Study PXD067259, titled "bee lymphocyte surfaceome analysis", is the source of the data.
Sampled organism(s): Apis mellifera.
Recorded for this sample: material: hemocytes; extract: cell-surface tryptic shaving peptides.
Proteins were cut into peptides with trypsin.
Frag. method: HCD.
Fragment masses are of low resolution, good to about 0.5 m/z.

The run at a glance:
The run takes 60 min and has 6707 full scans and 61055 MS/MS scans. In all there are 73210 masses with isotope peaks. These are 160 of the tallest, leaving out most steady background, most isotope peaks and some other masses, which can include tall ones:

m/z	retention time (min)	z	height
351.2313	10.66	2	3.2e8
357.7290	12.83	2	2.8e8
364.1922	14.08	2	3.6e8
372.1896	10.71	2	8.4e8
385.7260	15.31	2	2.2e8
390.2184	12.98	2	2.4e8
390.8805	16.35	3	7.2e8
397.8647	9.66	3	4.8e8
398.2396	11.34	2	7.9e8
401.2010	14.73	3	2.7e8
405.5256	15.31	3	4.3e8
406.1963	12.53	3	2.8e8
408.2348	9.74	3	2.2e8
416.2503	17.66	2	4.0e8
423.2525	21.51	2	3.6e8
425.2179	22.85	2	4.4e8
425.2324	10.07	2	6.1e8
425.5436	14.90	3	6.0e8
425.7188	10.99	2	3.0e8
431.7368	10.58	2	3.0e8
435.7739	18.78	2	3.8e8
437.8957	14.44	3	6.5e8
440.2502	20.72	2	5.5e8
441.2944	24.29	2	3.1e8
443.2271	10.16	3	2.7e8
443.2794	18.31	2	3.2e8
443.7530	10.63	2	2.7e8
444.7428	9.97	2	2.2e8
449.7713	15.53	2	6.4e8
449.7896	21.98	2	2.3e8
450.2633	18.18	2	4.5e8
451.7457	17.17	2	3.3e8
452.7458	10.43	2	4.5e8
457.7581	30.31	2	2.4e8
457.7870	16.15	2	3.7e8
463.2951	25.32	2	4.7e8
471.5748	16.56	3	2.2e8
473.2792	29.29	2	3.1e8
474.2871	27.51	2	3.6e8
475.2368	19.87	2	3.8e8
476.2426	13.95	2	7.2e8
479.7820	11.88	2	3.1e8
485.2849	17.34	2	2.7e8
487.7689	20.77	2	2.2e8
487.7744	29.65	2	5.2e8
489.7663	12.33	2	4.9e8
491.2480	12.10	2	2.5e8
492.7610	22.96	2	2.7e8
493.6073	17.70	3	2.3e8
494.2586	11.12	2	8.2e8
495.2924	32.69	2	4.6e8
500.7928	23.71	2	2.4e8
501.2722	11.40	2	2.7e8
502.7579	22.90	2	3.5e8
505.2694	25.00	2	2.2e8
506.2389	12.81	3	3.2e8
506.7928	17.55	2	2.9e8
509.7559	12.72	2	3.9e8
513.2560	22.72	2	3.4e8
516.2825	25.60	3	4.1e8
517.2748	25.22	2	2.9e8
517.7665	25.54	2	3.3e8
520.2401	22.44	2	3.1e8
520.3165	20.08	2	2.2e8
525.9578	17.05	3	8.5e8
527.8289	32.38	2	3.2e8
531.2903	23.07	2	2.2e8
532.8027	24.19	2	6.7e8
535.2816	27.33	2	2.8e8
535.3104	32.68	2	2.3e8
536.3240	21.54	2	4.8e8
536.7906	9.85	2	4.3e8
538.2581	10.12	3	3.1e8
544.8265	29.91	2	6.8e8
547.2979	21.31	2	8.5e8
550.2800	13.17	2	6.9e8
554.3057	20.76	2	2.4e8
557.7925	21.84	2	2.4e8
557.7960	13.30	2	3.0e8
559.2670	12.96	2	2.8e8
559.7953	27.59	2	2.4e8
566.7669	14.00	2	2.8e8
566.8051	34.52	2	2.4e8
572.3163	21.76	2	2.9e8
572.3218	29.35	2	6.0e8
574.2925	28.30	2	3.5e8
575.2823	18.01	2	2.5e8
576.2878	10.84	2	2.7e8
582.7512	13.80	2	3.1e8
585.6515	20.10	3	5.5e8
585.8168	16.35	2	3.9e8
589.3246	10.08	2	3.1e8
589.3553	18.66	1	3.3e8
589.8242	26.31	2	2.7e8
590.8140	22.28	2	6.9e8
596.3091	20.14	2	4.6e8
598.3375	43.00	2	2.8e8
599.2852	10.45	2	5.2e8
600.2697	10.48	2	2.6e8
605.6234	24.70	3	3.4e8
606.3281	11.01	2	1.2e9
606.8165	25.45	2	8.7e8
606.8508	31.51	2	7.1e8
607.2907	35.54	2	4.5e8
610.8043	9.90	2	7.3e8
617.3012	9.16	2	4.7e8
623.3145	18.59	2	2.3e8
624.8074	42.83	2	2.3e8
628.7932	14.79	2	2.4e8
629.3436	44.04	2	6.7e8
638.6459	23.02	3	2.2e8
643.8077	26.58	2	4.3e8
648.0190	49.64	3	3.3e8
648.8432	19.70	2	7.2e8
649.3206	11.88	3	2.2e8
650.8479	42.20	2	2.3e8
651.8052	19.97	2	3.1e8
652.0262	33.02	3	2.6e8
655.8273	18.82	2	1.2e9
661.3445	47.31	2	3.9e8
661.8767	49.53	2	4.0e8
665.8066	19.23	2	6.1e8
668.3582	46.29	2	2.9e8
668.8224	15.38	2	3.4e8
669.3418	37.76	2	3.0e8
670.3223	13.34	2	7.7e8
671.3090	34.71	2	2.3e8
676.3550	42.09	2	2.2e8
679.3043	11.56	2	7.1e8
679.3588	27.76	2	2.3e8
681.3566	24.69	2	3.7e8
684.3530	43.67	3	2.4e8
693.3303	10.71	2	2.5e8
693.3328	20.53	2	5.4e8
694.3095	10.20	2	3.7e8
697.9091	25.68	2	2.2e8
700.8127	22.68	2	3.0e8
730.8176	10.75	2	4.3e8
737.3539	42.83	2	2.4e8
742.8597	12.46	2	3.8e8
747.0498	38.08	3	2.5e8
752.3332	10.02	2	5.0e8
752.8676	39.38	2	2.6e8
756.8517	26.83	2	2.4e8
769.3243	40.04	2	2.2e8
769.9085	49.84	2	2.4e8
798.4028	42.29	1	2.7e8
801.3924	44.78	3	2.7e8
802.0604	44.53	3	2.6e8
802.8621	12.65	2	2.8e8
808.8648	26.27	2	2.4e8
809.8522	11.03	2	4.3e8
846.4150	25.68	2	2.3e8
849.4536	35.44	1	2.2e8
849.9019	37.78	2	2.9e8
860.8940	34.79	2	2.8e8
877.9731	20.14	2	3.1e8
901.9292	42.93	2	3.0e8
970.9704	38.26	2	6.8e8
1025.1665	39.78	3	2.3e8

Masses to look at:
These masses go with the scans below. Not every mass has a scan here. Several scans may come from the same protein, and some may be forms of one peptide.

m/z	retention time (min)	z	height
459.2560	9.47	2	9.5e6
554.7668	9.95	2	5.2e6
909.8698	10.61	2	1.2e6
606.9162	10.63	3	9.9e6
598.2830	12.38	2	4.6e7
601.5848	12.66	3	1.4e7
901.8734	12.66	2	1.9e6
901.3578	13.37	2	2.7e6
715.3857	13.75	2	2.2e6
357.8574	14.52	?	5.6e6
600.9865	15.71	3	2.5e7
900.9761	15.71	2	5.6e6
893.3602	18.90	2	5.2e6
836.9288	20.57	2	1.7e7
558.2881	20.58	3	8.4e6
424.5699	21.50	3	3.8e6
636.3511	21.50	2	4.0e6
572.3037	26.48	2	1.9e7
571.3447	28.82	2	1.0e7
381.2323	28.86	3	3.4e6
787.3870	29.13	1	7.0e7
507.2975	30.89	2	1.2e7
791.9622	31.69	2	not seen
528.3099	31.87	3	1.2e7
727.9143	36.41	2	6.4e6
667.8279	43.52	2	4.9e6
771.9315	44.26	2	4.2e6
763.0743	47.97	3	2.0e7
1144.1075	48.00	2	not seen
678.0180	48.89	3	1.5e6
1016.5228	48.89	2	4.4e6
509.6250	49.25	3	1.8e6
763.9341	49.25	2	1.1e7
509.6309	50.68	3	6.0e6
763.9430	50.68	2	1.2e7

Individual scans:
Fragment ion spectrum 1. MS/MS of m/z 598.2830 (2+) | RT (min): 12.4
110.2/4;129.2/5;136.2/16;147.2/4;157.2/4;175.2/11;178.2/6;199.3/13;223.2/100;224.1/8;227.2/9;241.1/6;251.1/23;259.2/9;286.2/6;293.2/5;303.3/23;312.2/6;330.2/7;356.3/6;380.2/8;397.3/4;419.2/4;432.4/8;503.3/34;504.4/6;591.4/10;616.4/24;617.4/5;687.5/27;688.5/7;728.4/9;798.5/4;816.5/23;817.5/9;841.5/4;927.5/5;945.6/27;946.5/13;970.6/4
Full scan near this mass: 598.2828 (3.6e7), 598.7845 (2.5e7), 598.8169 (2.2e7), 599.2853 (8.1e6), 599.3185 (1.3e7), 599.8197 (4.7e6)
Peaks accounted for:
175.2 → y1
303.3 → y2
432.4 → y3
503.3 → y4
616.4 → y5
687.5 → y6
816.5 → y7
945.6 → y8
251.1 → b2
380.2 → b3
157.2 → y1-H2O
286.2 → y2-NH3
798.5 → y7-H2O
927.5 → y8-H2O
223.2 → a2
136.2 → imm. Y
504.4 → y4 13C
617.4 → y5 13C
688.5 → y6 13C
817.5 → y7 13C
946.5 → y8 13C
Proposed peptide: SYEEAIAEQR
Confidence: confident

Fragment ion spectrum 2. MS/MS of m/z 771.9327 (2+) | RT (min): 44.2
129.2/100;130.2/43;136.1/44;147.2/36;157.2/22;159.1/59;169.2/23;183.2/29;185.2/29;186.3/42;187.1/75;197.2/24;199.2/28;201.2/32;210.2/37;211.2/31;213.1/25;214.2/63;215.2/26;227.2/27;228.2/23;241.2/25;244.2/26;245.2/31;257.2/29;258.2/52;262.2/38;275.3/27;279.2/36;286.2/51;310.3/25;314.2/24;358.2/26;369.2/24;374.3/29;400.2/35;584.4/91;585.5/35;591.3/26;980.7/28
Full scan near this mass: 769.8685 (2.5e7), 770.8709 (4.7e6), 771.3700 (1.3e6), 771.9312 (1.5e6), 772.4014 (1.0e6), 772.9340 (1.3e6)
Peaks accounted for:
147.2 → y1
275.3 → y2
374.3 → y3
584.4 → y5
187.1 → b2
286.2 → b3
400.2 → b4
129.2 → y1-H2O
257.2 → y2-H2O
169.2 → b2-H2O
159.1 → a2
258.2 → a3
585.5 → y5 13C
Proposed peptide: DAVNVSLLM(ox)PLVQK
Confidence: confident

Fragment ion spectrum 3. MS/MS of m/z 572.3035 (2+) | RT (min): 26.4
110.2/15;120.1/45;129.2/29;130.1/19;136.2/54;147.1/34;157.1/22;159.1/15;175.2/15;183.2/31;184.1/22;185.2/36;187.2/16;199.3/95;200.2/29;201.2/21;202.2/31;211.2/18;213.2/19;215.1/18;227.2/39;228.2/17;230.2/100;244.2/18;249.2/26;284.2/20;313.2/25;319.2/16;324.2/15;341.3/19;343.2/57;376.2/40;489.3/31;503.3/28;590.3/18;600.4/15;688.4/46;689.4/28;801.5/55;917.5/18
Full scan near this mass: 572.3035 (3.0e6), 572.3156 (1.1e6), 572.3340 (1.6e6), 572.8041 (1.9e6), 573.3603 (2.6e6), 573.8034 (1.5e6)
Peaks accounted for:
147.1 → y1
319.2 → y3
376.2 → y4
489.3 → y5
688.4 → y7
801.5 → y8
230.2 → b2
343.2 → b3
129.2 → y1-H2O
244.2 → y2-H2O
600.4 → y6-NH3
213.2 → b2-NH3
202.2 → a2
Proposed peptide: NDILAQIGGDK
Confidence: confident

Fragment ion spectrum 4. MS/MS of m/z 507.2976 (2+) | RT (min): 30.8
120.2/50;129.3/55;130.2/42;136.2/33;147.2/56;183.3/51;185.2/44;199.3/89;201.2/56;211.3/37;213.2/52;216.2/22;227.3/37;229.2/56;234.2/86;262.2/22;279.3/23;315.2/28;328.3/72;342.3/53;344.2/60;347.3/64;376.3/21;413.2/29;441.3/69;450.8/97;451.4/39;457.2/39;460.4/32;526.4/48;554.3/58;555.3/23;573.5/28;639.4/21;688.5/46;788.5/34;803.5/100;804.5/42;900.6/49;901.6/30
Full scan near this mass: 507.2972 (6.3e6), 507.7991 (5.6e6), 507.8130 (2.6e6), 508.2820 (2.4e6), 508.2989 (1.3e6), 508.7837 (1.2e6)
Peaks accounted for:
147.2 → y1
234.2 → y2
347.3 → y3
460.4 → y4
573.5 → y5
688.5 → y6
803.5 → y7
900.6 → y8
450.8 → y8²⁺
211.3 → b2
441.3 → b4
554.3 → b5
216.2 → y2-H2O
183.3 → a2
413.2 → a4
639.4 → a6
555.3 → b5 13C
804.5 → y7 13C
901.6 → y8 13C
Proposed peptide: LPDDLLLSK
Confidence: confident

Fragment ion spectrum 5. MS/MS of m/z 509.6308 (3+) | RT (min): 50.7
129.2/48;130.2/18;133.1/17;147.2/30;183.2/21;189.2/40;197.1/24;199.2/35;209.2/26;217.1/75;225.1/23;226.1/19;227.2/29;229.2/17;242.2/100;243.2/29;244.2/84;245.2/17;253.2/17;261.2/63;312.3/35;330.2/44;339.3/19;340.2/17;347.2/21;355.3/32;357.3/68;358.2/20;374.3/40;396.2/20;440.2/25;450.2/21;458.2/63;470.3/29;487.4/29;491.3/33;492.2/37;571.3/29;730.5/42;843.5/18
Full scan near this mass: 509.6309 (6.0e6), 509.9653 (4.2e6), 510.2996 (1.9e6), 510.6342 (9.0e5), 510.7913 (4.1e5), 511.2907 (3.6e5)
Peaks accounted for:
147.2 → y1
261.2 → y2
374.3 → y3
487.4 → y4
730.5 → y6
843.5 → y7
217.1 → b2
330.2 → b3
458.2 → b4
571.3 → b5
129.2 → y1-H2O
440.2 → b4-H2O
189.2 → a2
244.2 → y2-NH3 or y4²⁺
Proposed peptide: SEIQILIDQLLNK
Confidence: confident

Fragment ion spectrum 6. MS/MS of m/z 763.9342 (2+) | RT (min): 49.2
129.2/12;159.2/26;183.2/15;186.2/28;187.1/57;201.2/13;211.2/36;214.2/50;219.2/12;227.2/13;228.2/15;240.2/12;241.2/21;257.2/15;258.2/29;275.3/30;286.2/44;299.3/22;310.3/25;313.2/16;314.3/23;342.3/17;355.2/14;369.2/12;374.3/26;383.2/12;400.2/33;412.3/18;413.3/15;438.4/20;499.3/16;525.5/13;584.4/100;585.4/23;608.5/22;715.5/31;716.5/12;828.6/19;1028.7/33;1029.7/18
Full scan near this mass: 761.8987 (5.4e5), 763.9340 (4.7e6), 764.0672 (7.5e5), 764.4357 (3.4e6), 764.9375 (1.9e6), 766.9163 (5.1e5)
Against scan 2, this peptide measures about 16.00 Da lighter. The peaks in common include scan 2's b2, b3, b4, y2, y3 and y5.
Peaks accounted for:
275.3 → y2
374.3 → y3
584.4 → y5
715.5 → y6
828.6 → y7
1028.7 → y9
187.1 → b2
286.2 → b3
400.2 → b4
499.3 → b5
129.2 → y1-H2O
257.2 → y2-H2O
383.2 → b4-NH3
159.2 → a2
258.2 → a3 or y2-NH3
585.4 → y5 13C
716.5 → y6 13C
1029.7 → y9 13C
Proposed peptide: DAVNVSLLMPLVQK
Confidence: confident

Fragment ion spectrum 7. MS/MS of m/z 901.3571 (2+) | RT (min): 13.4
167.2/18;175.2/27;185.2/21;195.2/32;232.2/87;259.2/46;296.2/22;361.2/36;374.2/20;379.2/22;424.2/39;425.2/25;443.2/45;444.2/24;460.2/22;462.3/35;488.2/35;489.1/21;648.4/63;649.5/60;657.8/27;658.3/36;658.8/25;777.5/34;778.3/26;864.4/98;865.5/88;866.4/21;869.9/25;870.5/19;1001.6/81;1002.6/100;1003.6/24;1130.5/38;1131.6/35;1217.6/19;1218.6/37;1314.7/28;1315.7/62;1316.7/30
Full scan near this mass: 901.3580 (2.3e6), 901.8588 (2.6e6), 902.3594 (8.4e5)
Peaks accounted for:
175.2 → y1
232.2 → y2
361.2 → y3
462.3 → y4
648.4 → y5
777.5 → y6
864.4 → y7
1001.6 → y8
1130.5 → y9
1217.6 → y10
1314.7 → y11
657.8 → y11²⁺
259.2 → b2
374.2 → b3
488.2 → b4
460.2 → a4
Proposed peptide: (pyro)-QM(ox)DNPSEHSEWTEGR
Confidence: confident

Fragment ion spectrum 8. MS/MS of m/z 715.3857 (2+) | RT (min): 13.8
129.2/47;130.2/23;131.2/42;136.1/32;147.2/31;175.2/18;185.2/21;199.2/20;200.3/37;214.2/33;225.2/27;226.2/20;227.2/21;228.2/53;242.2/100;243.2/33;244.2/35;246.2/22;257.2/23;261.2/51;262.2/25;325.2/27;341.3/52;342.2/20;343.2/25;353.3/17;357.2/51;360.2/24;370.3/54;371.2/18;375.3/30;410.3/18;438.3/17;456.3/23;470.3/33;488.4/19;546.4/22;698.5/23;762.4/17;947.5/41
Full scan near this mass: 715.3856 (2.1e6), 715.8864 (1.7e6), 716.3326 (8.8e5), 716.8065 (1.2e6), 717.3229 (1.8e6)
Peaks accounted for:
147.2 → y1
261.2 → y2
360.2 → y3
546.4 → y5
762.4 → y7
947.5 → y9
242.2 → b2
370.3 → b3
129.2 → y1-H2O
244.2 → y2-NH3
343.2 → y3-NH3
225.2 → b2-NH3
353.3 → b3-NH3
214.2 → a2
371.2 → b3 13C
Proposed peptide: LQQIGQSESVVNK
Confidence: confident

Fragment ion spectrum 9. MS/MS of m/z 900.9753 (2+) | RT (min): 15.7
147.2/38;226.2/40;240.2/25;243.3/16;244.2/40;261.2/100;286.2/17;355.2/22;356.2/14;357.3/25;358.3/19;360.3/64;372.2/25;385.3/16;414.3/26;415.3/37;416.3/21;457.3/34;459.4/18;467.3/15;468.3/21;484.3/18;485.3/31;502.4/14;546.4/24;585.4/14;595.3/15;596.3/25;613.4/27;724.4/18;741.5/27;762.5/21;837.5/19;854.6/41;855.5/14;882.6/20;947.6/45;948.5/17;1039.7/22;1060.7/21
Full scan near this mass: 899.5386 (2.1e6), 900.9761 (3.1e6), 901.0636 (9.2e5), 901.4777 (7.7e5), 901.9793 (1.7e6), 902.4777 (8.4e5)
Relative to scan 8, this peptide measures about 371.18 Da heavier. The peaks in common include that scan's y1, y2, y3, y5, y7 and y9. Shifted by that mass: that scan's b2 to 613.4 (b5 here), b3 to 741.5 (b6 here).
Peaks accounted for:
147.2 → y1
261.2 → y2
360.3 → y3
459.4 → y4
546.4 → y5
762.5 → y7
947.6 → y9
1060.7 → y10
372.2 → b3
485.3 → b4
613.4 → b5
741.5 → b6
854.6 → b7
1039.7 → b9
243.3 → y2-H2O
244.2 → y2-NH3
240.2 → b2-H2O
355.2 → b3-NH3
467.3 → b4-H2O
468.3 → b4-NH3
596.3 → b5-NH3
724.4 → b6-NH3
837.5 → b7-NH3
457.3 → a4
585.4 → a5
595.3 → b5-H2O or y11²⁺
855.5 → b7 13C
948.5 → y9 13C
Proposed peptide: KENLQQIGQSESVVNK
Confidence: confident

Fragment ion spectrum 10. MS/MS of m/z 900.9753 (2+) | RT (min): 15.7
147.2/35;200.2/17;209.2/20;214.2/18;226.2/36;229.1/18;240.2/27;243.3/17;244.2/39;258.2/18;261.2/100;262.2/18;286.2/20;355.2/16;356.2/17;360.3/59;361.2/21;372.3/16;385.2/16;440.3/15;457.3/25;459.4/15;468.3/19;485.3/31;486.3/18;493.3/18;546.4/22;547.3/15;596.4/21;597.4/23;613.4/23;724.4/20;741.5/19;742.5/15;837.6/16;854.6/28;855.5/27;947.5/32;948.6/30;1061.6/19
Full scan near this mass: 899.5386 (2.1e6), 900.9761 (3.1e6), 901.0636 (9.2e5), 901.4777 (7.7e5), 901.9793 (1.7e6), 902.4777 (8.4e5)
The same precursor as scan 9 and at about the same time. Shared peaks include that scan's b6, b7, y1, y2, y3, y4, y5 and y9.
Peaks accounted for:
147.2 → y1
261.2 → y2
360.3 → y3
459.4 → y4
546.4 → y5
947.5 → y9
258.2 → b2
372.3 → b3
485.3 → b4
613.4 → b5
741.5 → b6
854.6 → b7
243.3 → y2-H2O
244.2 → y2-NH3
240.2 → b2-H2O
355.2 → b3-NH3
468.3 → b4-NH3
596.4 → b5-NH3
724.4 → b6-NH3
837.6 → b7-NH3
457.3 → a4
361.2 → y3 13C
Proposed peptide: KENLQQIGQSESVVNK
Confidence: confident

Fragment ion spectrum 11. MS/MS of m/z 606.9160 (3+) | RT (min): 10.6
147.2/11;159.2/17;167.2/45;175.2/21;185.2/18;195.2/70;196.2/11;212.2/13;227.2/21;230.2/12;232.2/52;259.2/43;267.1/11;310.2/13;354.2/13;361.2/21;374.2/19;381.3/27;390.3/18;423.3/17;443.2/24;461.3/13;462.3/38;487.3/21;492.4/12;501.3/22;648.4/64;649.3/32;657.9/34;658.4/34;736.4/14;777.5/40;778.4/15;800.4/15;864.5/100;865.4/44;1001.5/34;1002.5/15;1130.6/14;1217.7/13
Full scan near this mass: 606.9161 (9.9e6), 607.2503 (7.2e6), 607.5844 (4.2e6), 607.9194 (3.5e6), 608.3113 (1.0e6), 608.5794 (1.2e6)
Compared with scan 7, this peptide measures about 17.03 Da heavier. Recurring here: that scan's y4, y5, y6, y7, y8, y9, y10 and y11²⁺.
Peaks accounted for:
175.2 → y1
232.2 → y2
361.2 → y3
462.3 → y4
648.4 → y5
777.5 → y6
864.5 → y7
1001.5 → y8
501.3 → y8²⁺
1130.6 → y9
1217.7 → y10
657.9 → y11²⁺
492.4 → y8-H2O²⁺
259.2 → b2-NH3
374.2 → b3-NH3
487.3 → b4-H2O
800.4 → b7-H2O
159.2 → imm. W
649.3 → y5 13C
778.4 → y6 13C
865.4 → y7 13C
1002.5 → y8 13C
Proposed peptide: QM(ox)DNPSEHSEWTEGR
Confidence: confident

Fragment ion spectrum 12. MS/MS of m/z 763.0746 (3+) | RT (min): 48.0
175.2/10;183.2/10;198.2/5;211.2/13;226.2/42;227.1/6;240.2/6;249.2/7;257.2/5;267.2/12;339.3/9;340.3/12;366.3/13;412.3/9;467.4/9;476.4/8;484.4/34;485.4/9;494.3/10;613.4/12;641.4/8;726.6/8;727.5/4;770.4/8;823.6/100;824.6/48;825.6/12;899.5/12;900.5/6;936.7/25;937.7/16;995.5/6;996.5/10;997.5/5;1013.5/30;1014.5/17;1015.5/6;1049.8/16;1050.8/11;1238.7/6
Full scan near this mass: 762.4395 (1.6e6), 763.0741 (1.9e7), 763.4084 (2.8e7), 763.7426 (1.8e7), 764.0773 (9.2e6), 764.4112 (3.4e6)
Peaks accounted for:
175.2 → y1
484.4 → y4
726.6 → y6
823.6 → y7
412.3 → y7²⁺
936.7 → y8
1049.8 → y9
267.2 → b2
366.3 → b3
494.3 → b4
641.4 → b5
770.4 → b6
899.5 → b7
1013.5 → b8
1238.7 → b10
257.2 → y2-NH3
467.4 → y4-NH3
249.2 → b2-H2O
476.4 → b4-H2O
995.5 → b8-H2O
996.5 → b8-NH3
613.4 → y5 or a5
485.4 → y4 13C
727.5 → y6 13C
824.6 → y7 13C
900.5 → b7 13C
937.7 → y8 13C
997.5 → b8-NH3 13C
1014.5 → b8 13C
1050.8 → y9 13C
Proposed peptide: EHVQFEENPQILPLEPLVR
Confidence: confident

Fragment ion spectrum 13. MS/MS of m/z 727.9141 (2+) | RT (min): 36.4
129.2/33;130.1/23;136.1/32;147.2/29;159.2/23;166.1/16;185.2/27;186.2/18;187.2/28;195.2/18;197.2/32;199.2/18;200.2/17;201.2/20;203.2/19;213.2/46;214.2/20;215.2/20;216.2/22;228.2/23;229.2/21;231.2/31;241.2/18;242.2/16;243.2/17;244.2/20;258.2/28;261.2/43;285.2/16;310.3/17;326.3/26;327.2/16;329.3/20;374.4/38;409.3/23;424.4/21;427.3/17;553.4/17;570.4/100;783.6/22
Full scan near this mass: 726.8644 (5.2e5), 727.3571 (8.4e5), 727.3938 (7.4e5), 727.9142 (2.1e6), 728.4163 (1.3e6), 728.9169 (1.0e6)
Peaks accounted for:
147.2 → y1
261.2 → y2
374.4 → y3
570.4 → y5
783.6 → y7
231.2 → b2
129.2 → y1-H2O
243.2 → y2-H2O
244.2 → y2-NH3
553.4 → y5-NH3
213.2 → b2-H2O
326.3 → b3-H2O
427.3 → b4-H2O
203.2 → a2
Proposed peptide: ETITNINVPVLNK
Confidence: confident

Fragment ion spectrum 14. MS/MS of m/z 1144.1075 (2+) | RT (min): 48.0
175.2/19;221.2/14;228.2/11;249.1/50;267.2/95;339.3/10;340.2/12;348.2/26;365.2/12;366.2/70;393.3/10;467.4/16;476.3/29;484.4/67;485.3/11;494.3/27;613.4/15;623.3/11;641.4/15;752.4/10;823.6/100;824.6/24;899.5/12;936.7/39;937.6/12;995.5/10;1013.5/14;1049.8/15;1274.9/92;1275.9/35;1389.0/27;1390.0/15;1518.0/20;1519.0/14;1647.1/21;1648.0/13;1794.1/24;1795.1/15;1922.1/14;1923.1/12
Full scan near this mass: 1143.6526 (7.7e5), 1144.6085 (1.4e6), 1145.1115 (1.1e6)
The same neutral mass as scan 12, in a different charge state and at about the same time. Recurring here: scan 12's b5, b7, b8, y1, y4, y7, y8 and y9.
Peaks accounted for:
175.2 → y1
484.4 → y4
613.4 → y5
823.6 → y7
936.7 → y8
1049.8 → y9
1274.9 → y11
1389.0 → y12
1518.0 → y13
1647.1 → y14
1794.1 → y15
1922.1 → y16
267.2 → b2
366.2 → b3
494.3 → b4
641.4 → b5
899.5 → b7
1013.5 → b8
467.4 → y4-NH3
249.1 → b2-H2O
348.2 → b3-H2O
476.3 → b4-H2O
623.3 → b5-H2O
752.4 → b6-H2O
995.5 → b8-H2O
485.3 → y4 13C
824.6 → y7 13C
937.6 → y8 13C
1275.9 → y11 13C
1390.0 → y12 13C
1519.0 → y13 13C
1648.0 → y14 13C
1795.1 → y15 13C
1923.1 → y16 13C
Proposed peptide: EHVQFEENPQILPLEPLVR
Confidence: confident

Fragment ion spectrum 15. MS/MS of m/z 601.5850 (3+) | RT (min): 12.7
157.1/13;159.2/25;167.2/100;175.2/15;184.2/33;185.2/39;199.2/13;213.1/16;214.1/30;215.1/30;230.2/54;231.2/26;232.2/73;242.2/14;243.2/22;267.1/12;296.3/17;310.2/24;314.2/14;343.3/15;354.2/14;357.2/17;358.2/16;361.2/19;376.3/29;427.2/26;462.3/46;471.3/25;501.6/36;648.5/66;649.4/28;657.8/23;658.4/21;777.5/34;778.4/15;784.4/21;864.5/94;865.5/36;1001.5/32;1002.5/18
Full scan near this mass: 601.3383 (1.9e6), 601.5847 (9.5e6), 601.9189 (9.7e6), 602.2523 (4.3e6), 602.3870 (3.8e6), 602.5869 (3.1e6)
Against scan 11, the neutral mass is about 15.99 Da lighter. Shared peaks include that scan's y3, y4, y5, y6, y7, y8, y8²⁺ and y11²⁺.
Peaks accounted for:
175.2 → y1
361.2 → y3
462.3 → y4
648.5 → y5
777.5 → y6
864.5 → y7
1001.5 → y8
501.6 → y8²⁺
657.8 → y11²⁺
157.1 → y1-H2O
214.1 → y2-H2O
343.3 → y3-H2O
242.2 → b2-H2O
243.2 → b2-NH3
357.2 → b3-H2O
471.3 → b4-H2O
784.4 → b7-H2O
232.2 → y2 or a2
159.2 → imm. W
649.4 → y5 13C
778.4 → y6 13C
865.5 → y7 13C
1002.5 → y8 13C
Proposed peptide: QMDNPSEHSEWTEGR
Confidence: confident

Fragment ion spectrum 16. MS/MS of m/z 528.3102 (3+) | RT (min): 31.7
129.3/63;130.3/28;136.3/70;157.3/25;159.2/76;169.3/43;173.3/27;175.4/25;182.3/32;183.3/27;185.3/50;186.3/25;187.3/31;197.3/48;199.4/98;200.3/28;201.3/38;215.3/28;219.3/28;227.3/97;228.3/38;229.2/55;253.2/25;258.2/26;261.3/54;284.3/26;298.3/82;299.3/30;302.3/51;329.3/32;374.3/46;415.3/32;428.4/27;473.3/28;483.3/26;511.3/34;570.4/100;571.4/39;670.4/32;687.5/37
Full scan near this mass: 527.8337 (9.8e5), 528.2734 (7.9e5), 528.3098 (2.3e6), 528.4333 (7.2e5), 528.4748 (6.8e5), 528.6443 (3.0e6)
Against scan 13, this peptide measures about 128.10 Da heavier. Shared peaks include scan 13's y2, y3 and y5.
Peaks accounted for:
261.3 → y2
374.3 → y3
473.3 → y4
570.4 → y5
258.2 → b2
687.5 → b6
571.4 → y5 13C
Proposed peptide: KETITNINVPVLNK
Confidence: probable

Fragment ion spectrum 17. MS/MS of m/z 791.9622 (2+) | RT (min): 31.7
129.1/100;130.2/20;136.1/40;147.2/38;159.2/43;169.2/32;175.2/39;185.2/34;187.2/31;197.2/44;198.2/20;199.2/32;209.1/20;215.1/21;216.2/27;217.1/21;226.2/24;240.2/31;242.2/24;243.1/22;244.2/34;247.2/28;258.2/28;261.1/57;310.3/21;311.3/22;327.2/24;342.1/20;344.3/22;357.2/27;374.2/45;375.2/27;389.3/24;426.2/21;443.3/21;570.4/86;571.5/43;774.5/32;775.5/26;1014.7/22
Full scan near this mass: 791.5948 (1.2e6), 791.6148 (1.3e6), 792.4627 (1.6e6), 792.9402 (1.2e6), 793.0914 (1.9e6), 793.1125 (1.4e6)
The same neutral mass as scan 16, in a different charge state and at about the same time. The peaks in common include that scan's b2, y2, y3 and y5.
Peaks accounted for:
147.2 → y1
261.1 → y2
374.2 → y3
570.4 → y5
258.2 → b2
129.1 → y1-H2O
244.2 → y2-NH3
357.2 → y3-NH3
240.2 → b2-H2O
342.1 → b3-NH3
571.5 → y5 13C
Proposed peptide: KETITNINVPVLNK
Confidence: probable

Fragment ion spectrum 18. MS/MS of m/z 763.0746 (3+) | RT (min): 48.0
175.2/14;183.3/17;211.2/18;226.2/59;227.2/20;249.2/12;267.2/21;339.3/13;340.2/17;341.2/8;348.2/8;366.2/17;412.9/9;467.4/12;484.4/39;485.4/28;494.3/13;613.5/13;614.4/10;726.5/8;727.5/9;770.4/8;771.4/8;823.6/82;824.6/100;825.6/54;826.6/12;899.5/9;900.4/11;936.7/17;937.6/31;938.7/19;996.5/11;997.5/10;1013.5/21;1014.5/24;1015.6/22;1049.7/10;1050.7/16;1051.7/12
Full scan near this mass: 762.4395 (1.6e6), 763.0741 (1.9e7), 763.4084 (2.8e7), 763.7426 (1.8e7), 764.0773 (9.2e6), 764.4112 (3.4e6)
The same precursor as scan 12 and at about the same time. Recurring here: scan 12's b7, b8, y1, y4, y6, y7, y8 and y9.
Peaks accounted for:
175.2 → y1
484.4 → y4
613.5 → y5
726.5 → y6
823.6 → y7
936.7 → y8
1049.7 → y9
267.2 → b2
366.2 → b3
494.3 → b4
770.4 → b6
899.5 → b7
1013.5 → b8
467.4 → y4-NH3
249.2 → b2-H2O
348.2 → b3-H2O
996.5 → b8-NH3
Proposed peptide: EHVQFEENPQILPLEPLVR
Confidence: confident

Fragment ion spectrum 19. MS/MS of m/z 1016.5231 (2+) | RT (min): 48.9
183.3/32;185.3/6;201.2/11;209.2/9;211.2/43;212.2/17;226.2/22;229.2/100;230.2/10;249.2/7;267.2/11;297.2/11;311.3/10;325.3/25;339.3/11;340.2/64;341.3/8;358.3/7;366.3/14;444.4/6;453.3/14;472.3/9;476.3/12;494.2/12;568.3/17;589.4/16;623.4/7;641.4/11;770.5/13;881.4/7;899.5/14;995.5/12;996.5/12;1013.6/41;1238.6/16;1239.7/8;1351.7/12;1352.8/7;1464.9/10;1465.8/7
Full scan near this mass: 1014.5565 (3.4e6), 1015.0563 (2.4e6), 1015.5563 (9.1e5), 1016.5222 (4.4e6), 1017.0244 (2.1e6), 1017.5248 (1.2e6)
Against scan 14, this peptide measures about 255.17 Da lighter. Recurring here: scan 14's b2, b3, b4, b5, b7 and b8. Shifted by that mass: that scan's y4 to 229.2 (y2 here), y5 to 358.3 (y3 here), y7 to 568.3 (y5 here).
Peaks accounted for:
229.2 → y2
358.3 → y3
568.3 → y5
267.2 → b2
366.3 → b3
494.2 → b4
641.4 → b5
770.5 → b6
899.5 → b7
1013.6 → b8
1238.6 → b10
1351.7 → b11
1464.9 → b12
211.2 → y2-H2O
340.2 → y3-H2O
453.3 → y4-H2O
249.2 → b2-H2O
476.3 → b4-H2O
623.4 → b5-H2O
881.4 → b7-H2O
995.5 → b8-H2O
1239.7 → b10 13C
1352.8 → b11 13C
1465.8 → b12 13C
Proposed peptide: EHVQFEENPQILPLEPL
Confidence: confident

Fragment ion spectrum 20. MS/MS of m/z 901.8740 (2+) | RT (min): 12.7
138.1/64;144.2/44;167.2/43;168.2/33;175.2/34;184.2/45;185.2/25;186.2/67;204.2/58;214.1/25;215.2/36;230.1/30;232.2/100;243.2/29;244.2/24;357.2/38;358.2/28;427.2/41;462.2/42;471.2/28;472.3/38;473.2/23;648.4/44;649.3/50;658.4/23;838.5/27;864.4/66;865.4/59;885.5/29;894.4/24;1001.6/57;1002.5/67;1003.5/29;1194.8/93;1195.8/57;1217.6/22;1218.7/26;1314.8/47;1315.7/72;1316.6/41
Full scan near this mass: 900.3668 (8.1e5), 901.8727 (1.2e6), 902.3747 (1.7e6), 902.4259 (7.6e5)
Same neutral mass as scan 15, in a different charge state and at about the same time. The peaks in common include that scan's y1, y4, y5, y7 and y8.
Peaks accounted for:
175.2 → y1
232.2 → y2
462.2 → y4
648.4 → y5
864.4 → y7
1001.6 → y8
1217.6 → y10
1314.8 → y11
214.1 → y2-H2O
243.2 → b2-NH3
357.2 → b3-H2O
471.2 → b4-H2O
472.3 → b4-NH3
Proposed peptide: QMDNPSEHSEWTEGR
Confidence: confident

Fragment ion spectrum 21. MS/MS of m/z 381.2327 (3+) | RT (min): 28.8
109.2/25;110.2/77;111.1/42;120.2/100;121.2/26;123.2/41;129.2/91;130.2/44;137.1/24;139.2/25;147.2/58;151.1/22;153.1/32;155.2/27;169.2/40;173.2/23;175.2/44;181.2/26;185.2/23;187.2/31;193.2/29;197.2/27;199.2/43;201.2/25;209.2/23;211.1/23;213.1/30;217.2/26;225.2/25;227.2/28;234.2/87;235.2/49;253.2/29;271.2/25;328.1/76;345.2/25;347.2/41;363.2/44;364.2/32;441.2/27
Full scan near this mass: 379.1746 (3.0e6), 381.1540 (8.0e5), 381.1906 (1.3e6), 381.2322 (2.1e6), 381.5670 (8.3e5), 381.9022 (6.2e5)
Compared with scan 4, this peptide measures about 128.10 Da heavier. Shared peaks include that scan's y1, y2 and y3.
Peaks accounted for:
147.2 → y1
234.2 → y2
347.2 → y3
217.2 → y2-NH3
225.2 → b2-NH3
Proposed peptide: KLPDDLLLSK
Confidence: confident

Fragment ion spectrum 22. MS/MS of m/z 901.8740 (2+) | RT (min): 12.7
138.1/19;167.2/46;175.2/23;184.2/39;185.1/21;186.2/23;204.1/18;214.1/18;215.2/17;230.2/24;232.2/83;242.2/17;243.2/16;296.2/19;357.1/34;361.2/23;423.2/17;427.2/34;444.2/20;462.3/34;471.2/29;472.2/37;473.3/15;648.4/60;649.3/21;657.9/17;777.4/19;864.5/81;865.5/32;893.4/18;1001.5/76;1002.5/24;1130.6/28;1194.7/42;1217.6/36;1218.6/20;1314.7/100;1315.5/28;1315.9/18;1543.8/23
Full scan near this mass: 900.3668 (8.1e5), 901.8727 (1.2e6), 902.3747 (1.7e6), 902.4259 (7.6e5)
The same precursor as scan 20 and at about the same time. Shared peaks include scan 20's y1, y4, y5, y7, y8, y10 and y11.
Peaks accounted for:
175.2 → y1
361.2 → y3
462.3 → y4
648.4 → y5
777.4 → y6
864.5 → y7
1001.5 → y8
1130.6 → y9
1217.6 → y10
1314.7 → y11
657.9 → y11²⁺
1543.8 → y13
214.1 → y2-H2O
444.2 → y4-H2O
242.2 → b2-H2O
471.2 → b4-H2O
472.2 → b4-NH3
232.2 → y2 or a2
473.3 → b4-NH3 13C
649.3 → y5 13C
865.5 → y7 13C
1002.5 → y8 13C
1218.6 → y10 13C
1315.5 → y11 13C
Proposed peptide: QMDNPSEHSEWTEGR
Confidence: confident

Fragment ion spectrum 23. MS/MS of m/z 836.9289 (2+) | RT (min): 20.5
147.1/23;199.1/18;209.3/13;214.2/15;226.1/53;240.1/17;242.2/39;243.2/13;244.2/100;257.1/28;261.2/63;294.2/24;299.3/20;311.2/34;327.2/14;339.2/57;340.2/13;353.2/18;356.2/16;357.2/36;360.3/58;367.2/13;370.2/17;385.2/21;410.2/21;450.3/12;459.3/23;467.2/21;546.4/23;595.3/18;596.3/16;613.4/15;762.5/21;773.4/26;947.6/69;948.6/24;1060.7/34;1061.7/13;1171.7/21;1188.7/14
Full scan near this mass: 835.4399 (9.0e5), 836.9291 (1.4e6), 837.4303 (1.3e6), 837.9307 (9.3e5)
Relative to scan 9, this peptide measures about 128.09 Da lighter. The peaks in common include that scan's y1, y2, y3, y4, y5, y7, y9 and y10. Moved by the same mass: scan 9's b3 to 244.2 (b2 here), b4 to 357.2 (b3 here), b6 to 613.4 (b5 here).
Peaks accounted for:
147.1 → y1
261.2 → y2
360.3 → y3
459.3 → y4
546.4 → y5
762.5 → y7
947.6 → y9
1060.7 → y10
1188.7 → y11
244.2 → b2
357.2 → b3
613.4 → b5
1171.7 → y11-NH3
226.1 → b2-H2O
339.2 → b3-H2O
467.2 → b4-H2O
595.3 → b5-H2O
948.6 → y9 13C
1061.7 → y10 13C
Proposed peptide: ENLQQIGQSESVVNK
Confidence: confident

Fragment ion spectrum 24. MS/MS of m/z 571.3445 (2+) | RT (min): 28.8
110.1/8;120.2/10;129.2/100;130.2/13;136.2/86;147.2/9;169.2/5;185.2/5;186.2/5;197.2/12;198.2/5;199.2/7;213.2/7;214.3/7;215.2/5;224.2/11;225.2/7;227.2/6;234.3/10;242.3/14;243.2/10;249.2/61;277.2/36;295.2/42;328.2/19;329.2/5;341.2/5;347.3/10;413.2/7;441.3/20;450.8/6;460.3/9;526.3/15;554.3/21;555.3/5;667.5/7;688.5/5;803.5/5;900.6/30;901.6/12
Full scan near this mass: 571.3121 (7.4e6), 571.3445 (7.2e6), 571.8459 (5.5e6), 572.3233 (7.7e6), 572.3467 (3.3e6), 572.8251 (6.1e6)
The same neutral mass as scan 21, at another charge and at about the same time. Recurring here: scan 21's y1, y2 and y3.
Peaks accounted for:
147.2 → y1
234.3 → y2
347.3 → y3
460.3 → y4
688.5 → y6
803.5 → y7
900.6 → y8
450.8 → y8²⁺
242.3 → b2
129.2 → y1-H2O
224.2 → b2-H2O
901.6 → y8 13C
Proposed peptide: KLPDDLLLSK
Confidence: confident

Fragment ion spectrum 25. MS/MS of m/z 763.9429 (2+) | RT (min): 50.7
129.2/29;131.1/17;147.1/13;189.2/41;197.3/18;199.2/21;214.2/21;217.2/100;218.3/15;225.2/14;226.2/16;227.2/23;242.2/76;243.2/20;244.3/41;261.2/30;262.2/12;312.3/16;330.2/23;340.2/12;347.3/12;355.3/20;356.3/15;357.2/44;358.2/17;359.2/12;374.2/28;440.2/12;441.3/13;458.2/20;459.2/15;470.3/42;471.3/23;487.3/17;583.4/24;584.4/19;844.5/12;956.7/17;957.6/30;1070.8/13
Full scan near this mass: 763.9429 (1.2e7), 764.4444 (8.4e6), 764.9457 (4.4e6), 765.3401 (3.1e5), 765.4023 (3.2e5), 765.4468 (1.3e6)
Same neutral mass as scan 5, at another charge and at about the same time. Recurring here: scan 5's b2, b3, b4, y1, y2, y3 and y4.
Peaks accounted for:
147.1 → y1
261.2 → y2
374.2 → y3
487.3 → y4
956.7 → y8
217.2 → b2
330.2 → b3
458.2 → b4
129.2 → y1-H2O
244.3 → y2-NH3
199.2 → b2-H2O
312.3 → b3-H2O
440.2 → b4-H2O
441.3 → b4-NH3
189.2 → a2
Proposed peptide: SEIQILIDQLLNK
Confidence: confident

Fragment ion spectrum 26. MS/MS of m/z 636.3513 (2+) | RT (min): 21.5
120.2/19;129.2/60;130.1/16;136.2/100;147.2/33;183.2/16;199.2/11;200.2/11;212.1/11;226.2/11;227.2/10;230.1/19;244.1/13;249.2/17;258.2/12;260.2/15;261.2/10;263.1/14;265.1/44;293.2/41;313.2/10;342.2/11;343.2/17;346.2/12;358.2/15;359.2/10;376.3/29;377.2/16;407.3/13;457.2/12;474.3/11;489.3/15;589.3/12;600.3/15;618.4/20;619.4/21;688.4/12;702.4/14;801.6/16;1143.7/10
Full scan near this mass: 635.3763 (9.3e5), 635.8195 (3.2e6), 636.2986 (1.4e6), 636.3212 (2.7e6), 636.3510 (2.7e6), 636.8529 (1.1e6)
Against scan 3, this peptide measures about 128.10 Da heavier. Recurring here: that scan's y1, y4, y5, y7 and y8. Moved by the same mass: scan 3's b2 to 358.2 (b3 here).
Peaks accounted for:
147.2 → y1
376.3 → y4
489.3 → y5
688.4 → y7
801.6 → y8
1143.7 → y11
358.2 → b3
129.2 → y1-H2O
244.1 → y2-H2O
600.3 → y6-NH3
226.2 → b2-NH3
Proposed peptide: KNDILAQIGGDK
Confidence: confident

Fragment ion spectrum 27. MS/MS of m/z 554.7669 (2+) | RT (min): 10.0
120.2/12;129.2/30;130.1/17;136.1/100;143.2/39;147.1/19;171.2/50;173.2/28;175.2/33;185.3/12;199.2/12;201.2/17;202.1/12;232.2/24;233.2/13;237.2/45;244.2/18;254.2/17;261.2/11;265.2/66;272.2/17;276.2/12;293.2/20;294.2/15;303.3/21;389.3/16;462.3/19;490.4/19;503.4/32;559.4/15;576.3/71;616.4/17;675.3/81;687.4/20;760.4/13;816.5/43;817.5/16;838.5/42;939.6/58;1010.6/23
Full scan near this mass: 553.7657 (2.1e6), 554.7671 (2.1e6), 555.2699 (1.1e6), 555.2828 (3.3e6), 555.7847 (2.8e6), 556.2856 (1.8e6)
Compared with scan 1, this peptide measures about 87.03 Da lighter. Shared peaks include scan 1's y1, y2, y4, y5, y6 and y7. Shifted by that mass: that scan's b3 to 293.2 (b2 here).
Peaks accounted for:
175.2 → y1
303.3 → y2
503.4 → y4
616.4 → y5
687.4 → y6
816.5 → y7
293.2 → b2
276.2 → b2-NH3
265.2 → a2
817.5 → y7 13C
Proposed peptide: YEEAIAEQR
Confidence: confident

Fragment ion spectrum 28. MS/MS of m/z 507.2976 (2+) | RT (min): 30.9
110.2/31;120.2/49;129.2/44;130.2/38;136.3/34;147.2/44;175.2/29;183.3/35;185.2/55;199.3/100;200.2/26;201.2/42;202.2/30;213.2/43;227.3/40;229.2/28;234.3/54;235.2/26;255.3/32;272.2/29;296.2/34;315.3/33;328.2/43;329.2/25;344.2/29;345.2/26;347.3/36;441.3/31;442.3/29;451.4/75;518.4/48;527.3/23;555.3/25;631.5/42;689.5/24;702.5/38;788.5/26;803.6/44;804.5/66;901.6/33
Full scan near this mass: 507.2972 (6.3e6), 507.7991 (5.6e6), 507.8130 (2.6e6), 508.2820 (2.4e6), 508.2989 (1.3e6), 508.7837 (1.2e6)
Same precursor as scan 4 and at about the same time. Recurring here: that scan's b4, y1, y2, y3 and y7.
Peaks accounted for:
147.2 → y1
234.3 → y2
347.3 → y3
803.6 → y7
441.3 → b4
129.2 → y1-H2O
183.3 → a2
Proposed peptide: LPDDLLLSK
Confidence: confident

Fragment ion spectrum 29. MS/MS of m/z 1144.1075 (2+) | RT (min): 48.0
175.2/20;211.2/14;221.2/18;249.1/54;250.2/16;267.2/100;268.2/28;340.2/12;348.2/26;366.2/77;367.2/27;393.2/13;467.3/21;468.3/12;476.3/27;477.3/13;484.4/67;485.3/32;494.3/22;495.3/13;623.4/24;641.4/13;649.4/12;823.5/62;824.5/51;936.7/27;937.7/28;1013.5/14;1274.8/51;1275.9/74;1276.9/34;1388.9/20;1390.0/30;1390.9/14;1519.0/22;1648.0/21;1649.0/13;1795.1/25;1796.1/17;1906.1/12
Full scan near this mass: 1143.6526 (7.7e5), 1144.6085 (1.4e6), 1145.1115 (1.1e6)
The same precursor as scan 14 and at about the same time. Shared peaks include that scan's b5, b8, y1, y4, y7, y8, y11 and y12.
Peaks accounted for:
175.2 → y1
484.4 → y4
823.5 → y7
936.7 → y8
1274.8 → y11
1388.9 → y12
267.2 → b2
366.2 → b3
494.3 → b4
641.4 → b5
1013.5 → b8
467.3 → y4-NH3
249.1 → b2-H2O
348.2 → b3-H2O
476.3 → b4-H2O
623.4 → b5-H2O
367.2 → b3 13C
Proposed peptide: EHVQFEENPQILPLEPLVR
Confidence: confident

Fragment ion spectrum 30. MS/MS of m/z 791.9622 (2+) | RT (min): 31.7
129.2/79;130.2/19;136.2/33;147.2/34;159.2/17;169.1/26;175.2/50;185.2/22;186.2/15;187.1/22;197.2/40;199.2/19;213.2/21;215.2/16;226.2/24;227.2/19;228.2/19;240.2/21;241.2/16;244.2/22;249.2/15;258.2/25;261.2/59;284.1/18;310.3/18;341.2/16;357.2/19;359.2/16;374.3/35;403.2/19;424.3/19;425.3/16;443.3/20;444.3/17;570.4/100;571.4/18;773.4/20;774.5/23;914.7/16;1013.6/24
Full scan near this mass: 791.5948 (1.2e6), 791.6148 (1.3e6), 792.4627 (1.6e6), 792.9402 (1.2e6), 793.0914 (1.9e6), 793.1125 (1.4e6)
Same precursor as scan 17 and at about the same time. Shared peaks include scan 17's b2, y1, y2, y3 and y5.
Peaks accounted for:
147.2 → y1
261.2 → y2
374.3 → y3
570.4 → y5
258.2 → b2
359.2 → b3
914.7 → b8
1013.6 → b9
129.2 → y1-H2O
244.2 → y2-NH3
240.2 → b2-H2O
341.2 → b3-H2O
571.4 → y5 13C
Proposed peptide: KETITNINVPVLNK
Confidence: confident

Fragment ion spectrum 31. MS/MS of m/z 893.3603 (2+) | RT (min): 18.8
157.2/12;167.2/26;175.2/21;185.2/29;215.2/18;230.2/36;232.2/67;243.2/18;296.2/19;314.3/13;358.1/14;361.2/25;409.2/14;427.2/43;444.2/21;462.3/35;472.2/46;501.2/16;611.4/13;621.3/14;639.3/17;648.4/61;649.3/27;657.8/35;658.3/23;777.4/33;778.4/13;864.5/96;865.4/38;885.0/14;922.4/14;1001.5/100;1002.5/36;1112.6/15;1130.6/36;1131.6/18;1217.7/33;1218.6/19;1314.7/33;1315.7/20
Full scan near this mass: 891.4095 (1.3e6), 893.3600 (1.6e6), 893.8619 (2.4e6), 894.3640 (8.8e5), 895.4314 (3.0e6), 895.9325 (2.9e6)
Relative to scan 7, this peptide measures about 15.99 Da lighter. Shared peaks include scan 7's y5, y6, y7, y8, y9, y10, y11 and y11²⁺. Moved by the same mass: that scan's b2 to 243.2, b3 to 358.1, b4 to 472.2.
Peaks accounted for:
175.2 → y1
232.2 → y2
361.2 → y3
462.3 → y4
648.4 → y5
777.4 → y6
864.5 → y7
1001.5 → y8
501.2 → y8²⁺
1130.6 → y9
1217.7 → y10
1314.7 → y11
657.8 → y11²⁺
243.2 → b2
358.1 → b3
472.2 → b4
922.4 → b8
157.2 → y1-H2O
1112.6 → y9-H2O
639.3 → b6-NH3
444.2 → a4
215.2 → a2 or y2-NH3
649.3 → y5 13C
778.4 → y6 13C
865.4 → y7 13C
1002.5 → y8 13C
1131.6 → y9 13C
1218.6 → y10 13C
1315.7 → y11 13C
Proposed peptide: (pyro)-QMDNPSEHSEWTEGR
Confidence: confident

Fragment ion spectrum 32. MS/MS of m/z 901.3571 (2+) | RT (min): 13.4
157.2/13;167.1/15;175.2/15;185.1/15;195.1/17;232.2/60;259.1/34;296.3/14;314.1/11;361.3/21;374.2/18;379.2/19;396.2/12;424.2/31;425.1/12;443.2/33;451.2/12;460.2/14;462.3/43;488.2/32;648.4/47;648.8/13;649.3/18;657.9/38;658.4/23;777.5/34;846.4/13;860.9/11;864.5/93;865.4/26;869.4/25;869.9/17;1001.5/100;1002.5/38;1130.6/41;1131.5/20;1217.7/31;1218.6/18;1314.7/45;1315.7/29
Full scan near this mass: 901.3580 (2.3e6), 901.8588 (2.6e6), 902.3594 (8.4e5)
The same precursor as scan 7 and at about the same time. The peaks in common include scan 7's y5, y6, y7, y8, y9, y10, y11 and y11²⁺.
Peaks accounted for:
175.2 → y1
232.2 → y2
361.3 → y3
462.3 → y4
648.4 → y5
777.5 → y6
864.5 → y7
1001.5 → y8
1130.6 → y9
1217.7 → y10
1314.7 → y11
657.9 → y11²⁺
259.1 → b2
374.2 → b3
488.2 → b4
157.2 → y1-H2O
648.8 → y11-H2O²⁺
460.2 → a4
865.4 → y7 13C
1002.5 → y8 13C
1131.5 → y9 13C
1218.6 → y10 13C
1315.7 → y11 13C
Proposed peptide: (pyro)-QM(ox)DNPSEHSEWTEGR
Confidence: confident

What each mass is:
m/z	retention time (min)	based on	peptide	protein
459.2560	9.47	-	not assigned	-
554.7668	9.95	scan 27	YEEAIAEQR	Kinectin isoform X1 (A0A7M7L2R2)
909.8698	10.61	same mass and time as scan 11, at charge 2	QM(ox)DNPSEHSEWTEGR	Kinectin isoform X1 (A0A7M7L2R2)
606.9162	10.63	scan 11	QM(ox)DNPSEHSEWTEGR	Kinectin isoform X1 (A0A7M7L2R2)
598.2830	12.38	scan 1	SYEEAIAEQR	Kinectin isoform X1 (A0A7M7L2R2)
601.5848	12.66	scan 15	QMDNPSEHSEWTEGR	Kinectin isoform X1 (A0A7M7L2R2)
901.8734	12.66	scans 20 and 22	QMDNPSEHSEWTEGR	Kinectin isoform X1 (A0A7M7L2R2)
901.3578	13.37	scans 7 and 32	(pyro)-QM(ox)DNPSEHSEWTEGR	Kinectin isoform X1 (A0A7M7L2R2)
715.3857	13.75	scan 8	LQQIGQSESVVNK	Kinectin isoform X1 (A0A7M7L2R2)
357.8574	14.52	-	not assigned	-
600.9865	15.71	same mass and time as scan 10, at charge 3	KENLQQIGQSESVVNK	Kinectin isoform X1 (A0A7M7L2R2)
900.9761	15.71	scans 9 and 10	KENLQQIGQSESVVNK	Kinectin isoform X1 (A0A7M7L2R2)
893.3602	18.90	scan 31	(pyro)-QMDNPSEHSEWTEGR	Kinectin isoform X1 (A0A7M7L2R2)
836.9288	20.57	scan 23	ENLQQIGQSESVVNK	Kinectin isoform X1 (A0A7M7L2R2)
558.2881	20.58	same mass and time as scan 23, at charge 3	ENLQQIGQSESVVNK	Kinectin isoform X1 (A0A7M7L2R2)
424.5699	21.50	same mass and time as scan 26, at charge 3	KNDILAQIGGDK	Kinectin isoform X1 (A0A7M7L2R2)
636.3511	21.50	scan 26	KNDILAQIGGDK	Kinectin isoform X1 (A0A7M7L2R2)
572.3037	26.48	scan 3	NDILAQIGGDK	Kinectin isoform X1 (A0A7M7L2R2)
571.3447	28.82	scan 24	KLPDDLLLSK	Kinectin isoform X1 (A0A7M7L2R2)
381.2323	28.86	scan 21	KLPDDLLLSK	Kinectin isoform X1 (A0A7M7L2R2)
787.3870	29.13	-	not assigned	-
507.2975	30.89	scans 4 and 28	LPDDLLLSK	Kinectin isoform X1 (A0A7M7L2R2)
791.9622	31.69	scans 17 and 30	KETITNINVPVLNK	Kinectin isoform X1 (A0A7M7L2R2)
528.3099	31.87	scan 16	KETITNINVPVLNK	Kinectin isoform X1 (A0A7M7L2R2)
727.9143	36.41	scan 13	ETITNINVPVLNK	Kinectin isoform X1 (A0A7M7L2R2)
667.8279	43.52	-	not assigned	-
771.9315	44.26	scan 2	DAVNVSLLM(ox)PLVQK	Kinectin isoform X1 (A0A7M7L2R2)
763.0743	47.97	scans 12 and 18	EHVQFEENPQILPLEPLVR	Kinectin isoform X1 (A0A7M7L2R2)
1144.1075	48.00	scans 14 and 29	EHVQFEENPQILPLEPLVR	Kinectin isoform X1 (A0A7M7L2R2)
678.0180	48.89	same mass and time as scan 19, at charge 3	EHVQFEENPQILPLEPL	Kinectin isoform X1 (A0A7M7L2R2)
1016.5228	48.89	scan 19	EHVQFEENPQILPLEPL	Kinectin isoform X1 (A0A7M7L2R2)
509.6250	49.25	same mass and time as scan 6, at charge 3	DAVNVSLLMPLVQK	Kinectin isoform X1 (A0A7M7L2R2)
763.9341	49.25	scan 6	DAVNVSLLMPLVQK	Kinectin isoform X1 (A0A7M7L2R2)
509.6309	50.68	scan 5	SEIQILIDQLLNK	Kinectin isoform X1 (A0A7M7L2R2)
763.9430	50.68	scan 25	SEIQILIDQLLNK	Kinectin isoform X1 (A0A7M7L2R2)

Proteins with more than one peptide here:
- Scans 1, 2, 3, 4, 5, 6, 7, 8, 9, 10, 11, 12, 13, 14, 15, 16, 17, 18, 19, 20, 21, 22, 23, 24, 25, 26, 27, 28, 29, 30, 31 and 32: 16 peptides of Kinectin isoform X1 (LOC409414, A0A7M7L2R2). These scans cover residues 32-51, 85-103, 165-180, 209-222, 263-288 and 294-321 of its 1272 residues.